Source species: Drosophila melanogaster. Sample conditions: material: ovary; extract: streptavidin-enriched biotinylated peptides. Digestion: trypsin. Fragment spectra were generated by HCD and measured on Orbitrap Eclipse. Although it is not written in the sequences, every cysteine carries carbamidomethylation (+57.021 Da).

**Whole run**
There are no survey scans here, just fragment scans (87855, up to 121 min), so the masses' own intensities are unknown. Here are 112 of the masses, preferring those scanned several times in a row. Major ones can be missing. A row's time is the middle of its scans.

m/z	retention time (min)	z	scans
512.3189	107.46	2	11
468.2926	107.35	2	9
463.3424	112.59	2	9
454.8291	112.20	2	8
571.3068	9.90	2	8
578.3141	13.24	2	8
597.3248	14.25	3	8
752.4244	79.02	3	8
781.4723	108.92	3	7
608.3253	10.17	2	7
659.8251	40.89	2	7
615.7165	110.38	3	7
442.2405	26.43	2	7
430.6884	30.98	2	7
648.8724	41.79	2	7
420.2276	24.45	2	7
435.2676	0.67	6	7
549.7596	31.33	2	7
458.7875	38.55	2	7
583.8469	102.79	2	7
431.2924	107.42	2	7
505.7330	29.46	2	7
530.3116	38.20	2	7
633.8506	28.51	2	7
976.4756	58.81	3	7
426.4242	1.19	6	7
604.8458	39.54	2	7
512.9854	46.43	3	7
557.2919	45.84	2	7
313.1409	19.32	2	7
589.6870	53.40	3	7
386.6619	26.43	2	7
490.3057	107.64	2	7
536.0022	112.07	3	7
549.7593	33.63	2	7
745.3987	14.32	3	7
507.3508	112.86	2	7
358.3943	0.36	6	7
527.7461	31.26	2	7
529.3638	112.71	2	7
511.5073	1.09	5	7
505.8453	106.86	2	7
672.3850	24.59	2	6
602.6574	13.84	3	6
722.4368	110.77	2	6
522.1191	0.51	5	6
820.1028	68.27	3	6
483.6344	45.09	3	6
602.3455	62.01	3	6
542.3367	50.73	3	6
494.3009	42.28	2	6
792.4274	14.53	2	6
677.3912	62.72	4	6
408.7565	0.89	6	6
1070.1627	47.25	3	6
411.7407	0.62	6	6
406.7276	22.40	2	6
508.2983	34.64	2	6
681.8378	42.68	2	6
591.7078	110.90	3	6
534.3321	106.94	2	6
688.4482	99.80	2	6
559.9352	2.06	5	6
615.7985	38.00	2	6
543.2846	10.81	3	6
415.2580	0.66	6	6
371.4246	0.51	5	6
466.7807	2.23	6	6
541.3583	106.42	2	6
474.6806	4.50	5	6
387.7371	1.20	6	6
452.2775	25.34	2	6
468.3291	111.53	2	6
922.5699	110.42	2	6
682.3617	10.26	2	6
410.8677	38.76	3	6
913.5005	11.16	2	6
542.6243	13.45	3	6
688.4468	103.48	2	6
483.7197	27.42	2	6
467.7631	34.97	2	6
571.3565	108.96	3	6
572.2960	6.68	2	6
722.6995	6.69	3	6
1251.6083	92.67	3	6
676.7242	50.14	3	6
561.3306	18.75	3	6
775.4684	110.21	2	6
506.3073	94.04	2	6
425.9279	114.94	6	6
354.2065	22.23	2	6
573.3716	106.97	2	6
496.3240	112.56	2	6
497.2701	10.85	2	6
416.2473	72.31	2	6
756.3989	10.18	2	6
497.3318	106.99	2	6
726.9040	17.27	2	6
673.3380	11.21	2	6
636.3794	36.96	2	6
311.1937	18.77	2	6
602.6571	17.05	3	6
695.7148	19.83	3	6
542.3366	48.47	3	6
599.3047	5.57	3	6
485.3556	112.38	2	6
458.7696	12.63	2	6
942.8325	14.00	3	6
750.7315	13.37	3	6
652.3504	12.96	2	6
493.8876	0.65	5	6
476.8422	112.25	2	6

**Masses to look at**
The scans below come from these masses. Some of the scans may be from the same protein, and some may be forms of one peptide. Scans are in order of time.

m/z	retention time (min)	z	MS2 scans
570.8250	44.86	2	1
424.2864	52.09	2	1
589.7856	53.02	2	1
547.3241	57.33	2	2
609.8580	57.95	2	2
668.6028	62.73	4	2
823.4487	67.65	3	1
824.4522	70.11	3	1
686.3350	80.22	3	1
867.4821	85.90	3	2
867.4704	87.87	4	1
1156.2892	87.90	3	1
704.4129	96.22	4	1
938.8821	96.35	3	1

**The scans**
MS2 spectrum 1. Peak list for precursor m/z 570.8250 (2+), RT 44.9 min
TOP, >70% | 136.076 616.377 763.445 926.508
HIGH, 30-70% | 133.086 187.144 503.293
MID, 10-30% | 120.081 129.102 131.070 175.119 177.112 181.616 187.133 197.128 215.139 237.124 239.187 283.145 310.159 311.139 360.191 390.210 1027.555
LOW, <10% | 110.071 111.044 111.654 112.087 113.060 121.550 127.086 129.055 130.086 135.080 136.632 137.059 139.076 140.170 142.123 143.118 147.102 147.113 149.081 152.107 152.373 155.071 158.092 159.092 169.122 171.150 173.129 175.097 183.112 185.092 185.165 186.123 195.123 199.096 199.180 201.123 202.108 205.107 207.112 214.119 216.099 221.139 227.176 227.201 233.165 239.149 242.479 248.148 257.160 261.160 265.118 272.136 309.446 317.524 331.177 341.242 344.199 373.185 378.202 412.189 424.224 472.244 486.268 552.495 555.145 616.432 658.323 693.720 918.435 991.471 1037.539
Ranked matches: {"LTYFLLTNR": 0.99}
Protein: HEAT repeat-containing protein 1 homolog (Heatr1, Q9VM75)
Fragment assignments:
- 926.51: y7+
- 763.45: y6+
- 616.38: y5+
- 136.08: imm(Y)
- 503.29: y4+
- 187.14: a2+
- 120.08: imm(F)
- 1027.56: y8+
- 283.15: int. YF-CO
- 390.21: y3+
- 215.14: b2+
- 360.19: b3-H2O+
- 175.12: y1+
- 311.14: int. YF
- 197.13: b2-H2O+
- 237.12: int. TY-CO
- 373.19: y3-NH3+
- 265.12: int. TY
- 424.22: int. YFL
- 486.27: y4-NH3+
- 272.14: y2-NH3+
- 261.16: int. FL
- 412.19: int. TYF
- 227.18: int. LL
- 378.20: b3+
- 158.09: y1-NH3+
- 216.10: int. TN
- 233.17: int. FL-CO
- 199.18: int. LL-CO
- 112.09: imm(R-NH3)

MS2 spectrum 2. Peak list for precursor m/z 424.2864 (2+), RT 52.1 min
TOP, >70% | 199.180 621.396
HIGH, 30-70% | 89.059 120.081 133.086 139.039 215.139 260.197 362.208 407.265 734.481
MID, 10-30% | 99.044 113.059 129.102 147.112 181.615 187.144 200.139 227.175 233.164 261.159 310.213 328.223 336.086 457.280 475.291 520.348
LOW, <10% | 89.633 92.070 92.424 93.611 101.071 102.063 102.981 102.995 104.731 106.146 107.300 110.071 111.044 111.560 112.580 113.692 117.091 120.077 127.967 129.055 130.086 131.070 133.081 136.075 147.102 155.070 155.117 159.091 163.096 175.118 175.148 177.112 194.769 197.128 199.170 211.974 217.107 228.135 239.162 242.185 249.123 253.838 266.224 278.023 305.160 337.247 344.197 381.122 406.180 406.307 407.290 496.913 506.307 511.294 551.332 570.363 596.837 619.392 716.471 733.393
Ranked matches: {"ILTLFIK": 0.99}
Protein: LD21924p (Dmel\CG9300, Q9VW10)
Fragment assignments:
- 199.18: a2+
- 621.40: y5+
- 362.21: int. TLF
- 215.14: int. LT
- 120.08: imm(F)
- 734.48: y6+
- 407.27: y3+
- 260.20: y2+
- 147.11: y1+
- 129.10: y1-H2O+
- 187.14: int. LT-CO
- 475.29: int. LTLF
- 310.21: b3-H2O+
- 227.18: b2+
- 233.16: int. LF-CO
- 261.16: int. LF
- 520.35: y4+
- 328.22: b3+
- 716.47: y6-H2O+
- 130.09: y1-NH3+
- 570.36: b5-H2O+
- 197.13: int. LT-H2O
- 242.19: y2-H2O+
- 344.20: int. TLF-H2O

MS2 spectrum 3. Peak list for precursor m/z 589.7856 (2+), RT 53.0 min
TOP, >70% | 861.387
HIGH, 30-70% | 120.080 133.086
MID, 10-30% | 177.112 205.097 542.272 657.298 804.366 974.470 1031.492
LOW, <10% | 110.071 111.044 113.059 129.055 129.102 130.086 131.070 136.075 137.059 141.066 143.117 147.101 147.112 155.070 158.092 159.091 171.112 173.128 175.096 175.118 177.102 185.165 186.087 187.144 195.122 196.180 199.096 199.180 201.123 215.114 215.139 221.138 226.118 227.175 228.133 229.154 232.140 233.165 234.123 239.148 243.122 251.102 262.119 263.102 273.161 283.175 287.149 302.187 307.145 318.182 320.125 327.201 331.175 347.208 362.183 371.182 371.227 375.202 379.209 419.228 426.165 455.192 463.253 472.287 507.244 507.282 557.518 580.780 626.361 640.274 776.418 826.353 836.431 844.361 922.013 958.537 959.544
Ranked matches: {"FGIGFDYFGR": 0.99}
Protein: Methionine--tRNA ligase, cytoplasmic (MetRS, A1ZBE9)
Fragment assignments:
- 861.39: y7+
- 120.08: imm(F)
- 542.27: y4+
- 657.30: y5+
- 804.37: y6+
- 1031.49: y9+
- 205.10: b2+
- 974.47: y8+
- 177.10: a2+
- 136.08: imm(Y)
- 143.12: int. GI-CO
- 379.21: y3+
- 175.12: y1+
- 232.14: y2+
- 375.20: b4+
- 507.24: y9-H2O++
- 158.09: y1-NH3+
- 171.11: int. GI
- 362.18: y3-NH3+
- 228.13: int. GIG
- 320.13: int. GFD
- 580.78: parent-H2O++
- 844.36: y7-NH3+
- 347.21: a4+
- 215.11: y2-NH3+
- 426.17: int. FDY
- 640.27: y5-NH3+
- 263.10: int. FD
- 318.18: b3+

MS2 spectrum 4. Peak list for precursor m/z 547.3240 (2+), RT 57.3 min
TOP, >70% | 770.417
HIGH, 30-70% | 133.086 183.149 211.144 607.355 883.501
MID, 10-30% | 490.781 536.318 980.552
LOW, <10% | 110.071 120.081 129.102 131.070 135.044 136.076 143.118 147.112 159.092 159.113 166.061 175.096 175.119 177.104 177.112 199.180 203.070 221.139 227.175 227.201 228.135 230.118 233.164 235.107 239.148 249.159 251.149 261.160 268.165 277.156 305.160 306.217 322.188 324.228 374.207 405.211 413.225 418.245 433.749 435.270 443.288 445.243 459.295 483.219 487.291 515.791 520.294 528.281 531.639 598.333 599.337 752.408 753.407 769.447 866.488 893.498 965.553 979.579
Ranked matches: {"LPLYATLFR": 0.99}
Protein: HEAT repeat-containing protein 1 homolog (Heatr1, Q9VM75)
Fragment assignments:
- 770.42: y6+
- 883.50: y7+
- 183.15: a2+
- 211.14: b2+
- 607.36: y5+
- 490.78: y8++
- 980.55: y8+
- 536.32: y4+
- 374.21: int. PLY
- 175.12: y1+
- 120.08: imm(F)
- 324.23: b3+
- 136.08: imm(Y)
- 435.27: y3+
- 249.16: int. LY-CO
- 445.24: int. PLYA
- 322.19: y2+
- 459.30: a4+
- 305.16: y2-NH3+
- 752.41: y6-H2O+
- 277.16: int. LY
- 487.29: b4+
- 235.11: int. YA
- 306.22: b3-H2O+
- 418.25: y3-NH3+
- 233.16: int. LF-CO
- 261.16: int. LF

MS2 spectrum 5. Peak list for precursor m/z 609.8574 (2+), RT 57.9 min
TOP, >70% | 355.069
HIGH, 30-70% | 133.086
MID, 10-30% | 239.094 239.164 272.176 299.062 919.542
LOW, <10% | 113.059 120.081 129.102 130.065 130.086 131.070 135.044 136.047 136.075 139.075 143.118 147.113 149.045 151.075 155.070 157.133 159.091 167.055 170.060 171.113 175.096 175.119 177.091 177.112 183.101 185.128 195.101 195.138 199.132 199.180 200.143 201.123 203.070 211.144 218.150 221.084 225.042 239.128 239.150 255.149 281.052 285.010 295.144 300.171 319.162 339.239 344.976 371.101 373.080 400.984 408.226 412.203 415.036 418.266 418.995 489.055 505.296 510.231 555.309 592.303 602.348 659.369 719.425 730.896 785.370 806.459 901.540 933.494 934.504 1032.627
Ranked matches: {"WLISTLSSLAK": 0.99}
Protein: HEAT repeat-containing protein 1 homolog (Heatr1, Q9VM75)
Fragment assignments:
- 919.54: y9+
- 272.18: a2+
- 806.46: y8+
- 300.17: b2+
- 159.09: imm(W)
- 129.10: y1-H2O+
- 1032.63: y10+
- 719.43: y7+
- 505.30: y5+
- 201.12: y2-NH3+
- 130.09: y1-NH3+
- 147.11: y1+
- 418.27: y4+
- 901.54: y9-H2O+
- 218.15: y2+

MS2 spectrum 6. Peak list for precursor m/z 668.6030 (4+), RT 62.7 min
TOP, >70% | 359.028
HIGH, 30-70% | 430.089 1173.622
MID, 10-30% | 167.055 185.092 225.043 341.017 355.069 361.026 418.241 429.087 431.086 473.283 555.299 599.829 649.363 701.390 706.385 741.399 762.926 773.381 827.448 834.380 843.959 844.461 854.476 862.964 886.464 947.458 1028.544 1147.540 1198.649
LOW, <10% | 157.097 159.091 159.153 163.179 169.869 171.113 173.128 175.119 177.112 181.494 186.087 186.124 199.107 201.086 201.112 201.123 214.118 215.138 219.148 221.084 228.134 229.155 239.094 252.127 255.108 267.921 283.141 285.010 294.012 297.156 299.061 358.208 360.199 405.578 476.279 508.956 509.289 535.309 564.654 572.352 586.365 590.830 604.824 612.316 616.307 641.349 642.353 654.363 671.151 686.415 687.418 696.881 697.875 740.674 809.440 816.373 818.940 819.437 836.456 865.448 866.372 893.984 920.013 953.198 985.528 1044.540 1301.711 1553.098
Ranked matches: {"SPGQFVSMLAELNVESKLSVHGVSR": 0.99}
Protein: LD21924p (Dmel\CG9300, Q9VW10)
Fragment assignments:
- 706.39: y13++
- 741.40: y7+
- 762.93: y14++
- 862.96: y16++
- 555.30: y5+
- 834.38: b8+
- 854.48: y8+
- 418.24: y4+
- 827.45: y15++
- 599.83: y11++
- 649.36: y12++
- 1028.54: y19++
- 947.46: b9+
- 1198.65: y11+
- 185.09: b2+
- 1147.54: b11+
- 535.31: y10++
- 616.31: b6+
- 819.44: y15-NH3++ isotope
- 157.10: a2+
- 697.88: y13-NH3++
- 509.29: y14+++ isotope
- 508.96: y14+++
- 816.37: b8-H2O+
- 818.94: y15-NH3++
- 654.36: y6+
- 283.14: int. PGQ
- 214.12: a3+
- 175.12: y1+
- 201.11: y4-NH3++

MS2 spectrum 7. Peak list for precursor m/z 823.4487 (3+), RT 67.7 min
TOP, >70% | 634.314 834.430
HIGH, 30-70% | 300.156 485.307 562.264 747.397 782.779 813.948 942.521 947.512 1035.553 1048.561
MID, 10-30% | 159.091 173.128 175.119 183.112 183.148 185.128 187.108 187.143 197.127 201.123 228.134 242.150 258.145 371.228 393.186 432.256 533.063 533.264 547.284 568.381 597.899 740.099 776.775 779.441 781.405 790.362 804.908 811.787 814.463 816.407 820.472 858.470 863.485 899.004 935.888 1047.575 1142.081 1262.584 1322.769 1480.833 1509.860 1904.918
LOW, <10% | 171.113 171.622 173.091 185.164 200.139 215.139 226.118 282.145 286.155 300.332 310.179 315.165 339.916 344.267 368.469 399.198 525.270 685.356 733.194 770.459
Ranked matches: {"LADVWSAVAQGVEVRILVPSCAK": 0.90}
Protein: HEAT repeat-containing protein 1 homolog (Heatr1, Q9VM75)
Fragment assignments:
- 562.26: y5+
- 942.52: y18++
- 300.16: b3+
- 1035.55: y19++
- 813.95: y15++
- 863.49: y16++
- 899.00: y17++
- 159.09: imm(W)
- 201.12: y2-NH3+
- 185.13: b2+
- 258.15: int. SAV
- 242.15: int. AVA
- 200.14: y2-H2O+
- 282.15: b3-H2O+

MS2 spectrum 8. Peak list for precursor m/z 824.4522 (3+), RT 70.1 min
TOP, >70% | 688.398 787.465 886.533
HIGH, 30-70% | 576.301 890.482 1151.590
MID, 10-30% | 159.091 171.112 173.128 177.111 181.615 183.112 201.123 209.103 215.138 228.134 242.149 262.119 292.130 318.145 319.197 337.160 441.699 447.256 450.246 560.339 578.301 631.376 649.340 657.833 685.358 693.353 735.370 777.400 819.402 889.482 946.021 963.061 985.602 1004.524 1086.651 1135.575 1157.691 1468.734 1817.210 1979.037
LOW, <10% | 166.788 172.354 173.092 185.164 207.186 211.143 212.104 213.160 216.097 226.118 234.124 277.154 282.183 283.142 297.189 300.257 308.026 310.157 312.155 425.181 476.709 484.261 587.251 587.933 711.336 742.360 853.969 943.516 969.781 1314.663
Ranked matches: {"AHQLQAQINFYATVVVGALQTAK": 0.99}
Protein: HEAT repeat-containing protein 1 homolog (Heatr1, Q9VM75)
Fragment assignments:
- 688.40: y7+
- 886.53: y9+
- 787.47: y8+
- 576.30: b10++
- 1151.59: b10+
- 890.48: b8+
- 777.40: b7+
- 985.60: y10+
- 1004.52: b9+
- 578.30: b5+
- 319.20: y3+
- 228.13: int. IN
- 631.38: y6+
- 1086.65: y11+
- 450.25: b4+
- 447.26: y4+
- 657.83: b11++
- 693.35: b12++
- 649.34: b6+
- 201.12: y2-NH3+
- 209.10: b2+
- 1157.69: y12+
- 560.34: y5+
- 1468.73: b13-H2O+
- 242.15: int. QL
- 337.16: b3+
- 262.12: int. NF
- 234.12: int. NF-CO
- 1314.66: b11+
- 173.09: int. AT
- 425.18: int. NFY

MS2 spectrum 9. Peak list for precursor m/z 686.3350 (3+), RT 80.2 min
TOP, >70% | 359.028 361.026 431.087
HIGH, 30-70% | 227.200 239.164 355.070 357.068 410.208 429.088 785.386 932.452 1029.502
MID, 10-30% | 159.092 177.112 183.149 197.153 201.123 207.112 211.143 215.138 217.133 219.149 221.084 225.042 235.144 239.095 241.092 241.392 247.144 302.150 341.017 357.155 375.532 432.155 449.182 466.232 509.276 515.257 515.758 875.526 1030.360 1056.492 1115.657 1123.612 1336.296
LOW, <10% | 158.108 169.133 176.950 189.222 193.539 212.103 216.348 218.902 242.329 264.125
Ranked matches: {"VFYVWFDAPFGYVSMTK": 0.90}
Protein: Methionine--tRNA ligase, cytoplasmic (MetRS, A1ZBE9)
Fragment assignments:
- 1029.50: y9+
- 785.39: y7+
- 932.45: y8+
- 410.21: b3+
- 466.23: y4+
- 219.15: a2+
- 159.09: imm(W)
- 247.14: b2+
- 515.26: y9++
- 509.28: b4+
- 449.18: int. WFD
- 302.15: int. PFG

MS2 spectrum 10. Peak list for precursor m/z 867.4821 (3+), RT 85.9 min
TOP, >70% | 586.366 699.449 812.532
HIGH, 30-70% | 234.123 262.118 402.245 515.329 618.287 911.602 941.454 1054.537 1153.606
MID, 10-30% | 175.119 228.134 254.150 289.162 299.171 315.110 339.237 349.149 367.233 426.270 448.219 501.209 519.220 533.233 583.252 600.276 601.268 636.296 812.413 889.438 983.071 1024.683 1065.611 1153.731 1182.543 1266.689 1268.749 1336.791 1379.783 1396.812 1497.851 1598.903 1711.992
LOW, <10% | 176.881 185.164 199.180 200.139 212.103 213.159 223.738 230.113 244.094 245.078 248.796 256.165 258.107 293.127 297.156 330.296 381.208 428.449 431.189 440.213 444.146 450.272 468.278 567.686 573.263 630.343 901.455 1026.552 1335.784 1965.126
Ranked matches: {"NFSSTVPGVITTQDELVLLALINR": 0.99}
Protein: Methionine--tRNA ligase, cytoplasmic (MetRS, A1ZBE9)
Fragment assignments:
- 586.37: y5+
- 812.53: y7+
- 699.45: y6+
- 515.33: y4+
- 911.60: y8+
- 618.29: b6-H2O+
- 234.12: a2+
- 402.25: y3+
- 262.12: b2+
- 1024.68: y9+
- 1598.90: y14+
- 983.07: y18++
- 636.30: b6+
- 289.16: y2+
- 1268.75: y11+
- 519.22: b5-H2O+
- 1396.81: y12+
- 367.23: int. PGVI
- 254.15: int. VPG
- 1497.85: y13+
- 1153.73: y10+
- 349.15: b3+
- 228.13: int. IN
- 175.12: y1+
- 1379.78: y12-NH3+
- 1711.99: y15+
- 889.44: b9+
- 468.28: int. PGVIT
- 1965.13: y18+
- 213.16: int. VI
- 200.14: int. IN-CO
- 212.10: int. TQ-H2O
- 230.11: int. TQ
- 245.08: int. DE
- 185.16: int. VI-CO
- 244.09: int. QD

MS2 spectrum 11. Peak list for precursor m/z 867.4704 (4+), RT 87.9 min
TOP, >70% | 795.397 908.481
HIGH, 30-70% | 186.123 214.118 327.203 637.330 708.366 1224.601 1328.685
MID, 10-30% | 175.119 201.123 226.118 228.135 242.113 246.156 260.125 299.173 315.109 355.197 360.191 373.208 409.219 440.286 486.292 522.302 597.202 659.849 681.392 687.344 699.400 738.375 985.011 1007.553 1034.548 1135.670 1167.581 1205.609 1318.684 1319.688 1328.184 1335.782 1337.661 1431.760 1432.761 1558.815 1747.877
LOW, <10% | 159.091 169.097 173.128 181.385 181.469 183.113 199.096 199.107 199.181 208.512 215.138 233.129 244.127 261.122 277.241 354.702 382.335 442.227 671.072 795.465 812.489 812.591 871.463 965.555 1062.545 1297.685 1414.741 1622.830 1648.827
Ranked matches: {"NVLITSALPYVNNVPHLGNIIGCVLSADIYAR": 0.99}
Protein: Methionine--tRNA ligase, cytoplasmic (MetRS, A1ZBE9)
Fragment assignments:
- 795.40: y7+
- 908.48: y8+
- 327.20: b3+
- 1224.60: y11+
- 186.12: a2+
- 214.12: b2+
- 708.37: y6+
- 637.33: y5+
- 440.29: b4+
- 522.30: y4+
- 681.39: b7-H2O+
- 699.40: b7+
- 409.22: y3+
- 1007.55: y9+
- 687.34: int. PYVNNV
- 1432.76: y13-H2O+
- 1167.58: y10+
- 260.13: int. TSA
- 228.14: int. NI
- 175.12: y1+
- 246.16: y2+
- 242.11: int. TSA-H2O
- 985.01: y18++
- 1034.55: y19++
- 1328.18: y24++
- 201.12: int. LS
- 373.21: int. ITSA
- 360.19: int. PYV
- 795.47: b8-NH3+
- 812.49: b8+
- 173.13: int. LS-CO
- 215.14: int. IT
- 233.13: int. PY-CO
- 261.12: int. PY
- 183.11: int. LS-H2O

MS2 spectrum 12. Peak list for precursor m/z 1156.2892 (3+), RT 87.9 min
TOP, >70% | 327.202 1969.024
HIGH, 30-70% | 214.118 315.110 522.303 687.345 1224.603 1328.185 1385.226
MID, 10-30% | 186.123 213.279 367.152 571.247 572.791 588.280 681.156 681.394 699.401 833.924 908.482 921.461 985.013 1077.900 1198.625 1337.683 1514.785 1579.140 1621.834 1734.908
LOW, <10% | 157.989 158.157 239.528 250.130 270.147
Same neutral mass as scan 11, at another charge and at about the same time. Shared peaks include that scan's b2+, b3+, b7+, y4+, y8+, y11+, y18++ and y24++.
Ranked matches: {"NVLITSALPYVNNVPHLGNIIGCVLSADIYAR": 0.90}
Protein: Methionine--tRNA ligase, cytoplasmic (MetRS, A1ZBE9)
Fragment assignments:
- 1969.02: y18+
- 327.20: b3+
- 214.12: b2+
- 1328.19: y24++
- 687.35: int. PYVNNV
- 522.30: y4+
- 1224.60: y11+
- 186.12: a2+
- 985.01: y18++
- 1734.91: y16+
- 1621.83: y15+
- 588.28: int. PYVNN
- 1337.68: y12+
- 908.48: y8+
- 681.39: b7-H2O+
- 699.40: b7+

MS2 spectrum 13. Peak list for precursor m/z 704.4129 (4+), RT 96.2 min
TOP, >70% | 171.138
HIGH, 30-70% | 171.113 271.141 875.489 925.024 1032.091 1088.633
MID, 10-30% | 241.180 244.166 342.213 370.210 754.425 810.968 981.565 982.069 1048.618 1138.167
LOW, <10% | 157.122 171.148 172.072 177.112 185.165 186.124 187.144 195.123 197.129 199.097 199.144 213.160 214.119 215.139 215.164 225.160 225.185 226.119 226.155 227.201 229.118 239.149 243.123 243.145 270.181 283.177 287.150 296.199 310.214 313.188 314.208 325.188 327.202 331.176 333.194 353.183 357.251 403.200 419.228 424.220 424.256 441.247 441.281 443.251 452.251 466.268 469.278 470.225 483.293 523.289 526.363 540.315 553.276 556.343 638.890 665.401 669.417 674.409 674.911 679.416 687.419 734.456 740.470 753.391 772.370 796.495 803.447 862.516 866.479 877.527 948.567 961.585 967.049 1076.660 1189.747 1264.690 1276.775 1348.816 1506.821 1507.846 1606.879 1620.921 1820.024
Ranked matches: {"AVVGNVVLTLVEICASLKAHALAQLPK": 0.99}
Protein: HEAT repeat-containing protein 1 homolog (Heatr1, Q9VM75)
Fragment assignments:
- 271.14: int. VGN
- 925.02: y17++
- 171.11: b2+
- 1032.09: y19++
- 1088.63: y20++
- 875.49: y16++
- 244.17: y2+
- 370.21: int. VVGN
- 982.07: y18++ isotope
- 1138.17: y21++
- 754.43: y14++
- 810.97: y15++
- 981.57: y18++
- 172.07: int. GN
- 948.57: y9+
- 1507.85: y14+
- 215.14: int. LT
- 556.34: y5+
- 877.53: y8+
- 734.46: b8-H2O+
- 866.48: y16-H2O++
- 1076.66: y10+
- 314.21: int. VLT
- 424.22: b5-NH3+
- 1276.78: y12+
- 186.12: int. NV-CO
- 213.16: int. VL
- 357.25: y3+
- 185.17: int. VL-CO
- 270.18: b3+
- 199.14: int. VV
- 740.47: y7+
- 540.32: b6+
- 443.25: int. TLVE
- 187.14: int. LT-CO
- 313.19: int. NVV
- 214.12: int. NV
- 665.40: y13-H2O++
- 674.91: y13++ isotope
- 523.29: b6-NH3+
- 1620.92: y15+
- 197.13: int. LT-H2O
- 296.20: int. VLT-H2O
- 674.41: y13++
- 171.15: int. VV-CO
- 226.16: y2-H2O+
- 466.27: y9-NH3++
- 1189.75: y11+
- 327.20: b4+
- 229.12: int. VE
- 441.25: b5+
- 638.89: y12++

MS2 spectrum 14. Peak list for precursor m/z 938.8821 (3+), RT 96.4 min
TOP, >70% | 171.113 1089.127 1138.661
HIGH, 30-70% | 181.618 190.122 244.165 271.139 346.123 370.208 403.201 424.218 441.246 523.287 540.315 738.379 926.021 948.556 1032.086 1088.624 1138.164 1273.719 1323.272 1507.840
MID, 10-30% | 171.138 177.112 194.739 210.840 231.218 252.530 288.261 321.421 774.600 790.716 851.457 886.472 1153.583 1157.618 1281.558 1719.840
Same neutral mass as scan 13, in a different charge state and at about the same time. The peaks in common include that scan's b5+, b6+, y2+, y9+, y14+, y19++, y20++ and y21++.
Ranked matches: {"AVVGNVVLTLVEICASLKAHALAQLPK": 0.90}
Protein: HEAT repeat-containing protein 1 homolog (Heatr1, Q9VM75)
Fragment assignments:
- 1138.66: y21++ isotope
- 1089.13: y20++ isotope
- 171.11: b2+
- 424.22: b5-NH3+
- 271.14: int. VGN
- 244.17: y2+
- 1032.09: y19++
- 1138.16: y21++
- 1088.62: y20++
- 540.32: b6+
- 370.21: int. VVGN
- 1507.84: y14+
- 948.56: y9+
- 523.29: b6-NH3+
- 441.25: b5+

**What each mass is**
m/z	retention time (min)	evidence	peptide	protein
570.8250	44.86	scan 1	LTYFLLTNR	Heatr1
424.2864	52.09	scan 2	ILTLFIK	LD21924p (Q9VW10)
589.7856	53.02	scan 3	FGIGFDYFGR	MetRS
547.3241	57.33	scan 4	LPLYATLFR	Heatr1
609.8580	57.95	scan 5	WLISTLSSLAK	Heatr1
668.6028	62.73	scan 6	SPGQFVSMLAELNVESKLSVHGVSR	LD21924p (Q9VW10)
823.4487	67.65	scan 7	LADVWSAVAQGVEVRILVPSCAK	Heatr1
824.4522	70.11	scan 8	AHQLQAQINFYATVVVGALQTAK	Heatr1
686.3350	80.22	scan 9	VFYVWFDAPFGYVSMTK	MetRS
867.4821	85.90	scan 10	NFSSTVPGVITTQDELVLLALINR	MetRS
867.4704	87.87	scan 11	NVLITSALPYVNNVPHLGNIIGCVLSADIYAR	MetRS
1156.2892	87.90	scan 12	NVLITSALPYVNNVPHLGNIIGCVLSADIYAR	MetRS
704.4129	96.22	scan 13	AVVGNVVLTLVEICASLKAHALAQLPK	Heatr1
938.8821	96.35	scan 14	AVVGNVVLTLVEICASLKAHALAQLPK	Heatr1

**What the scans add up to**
- Scans 1, 4, 5, 7, 8, 13 and 14: 6 peptides of HEAT repeat-containing protein 1 homolog (Heatr1, Q9VM75). These scans cover residues 208-230, 327-337, 1347-1355, 1656-1682, 1763-1785 and 1894-1902 of its 2096 residues.
- Scans 2 and 6: 2 peptides of LD21924p (Dmel\CG9300, Q9VW10). These scans cover residues 239-263 and 471-477 of its 673 residues.
- Scans 3, 9, 10, 11 and 12: 4 peptides of Methionine--tRNA ligase, cytoplasmic (MetRS, A1ZBE9). These scans cover residues 255-286, 337-346, 504-520 and 656-679 of its 1022 residues.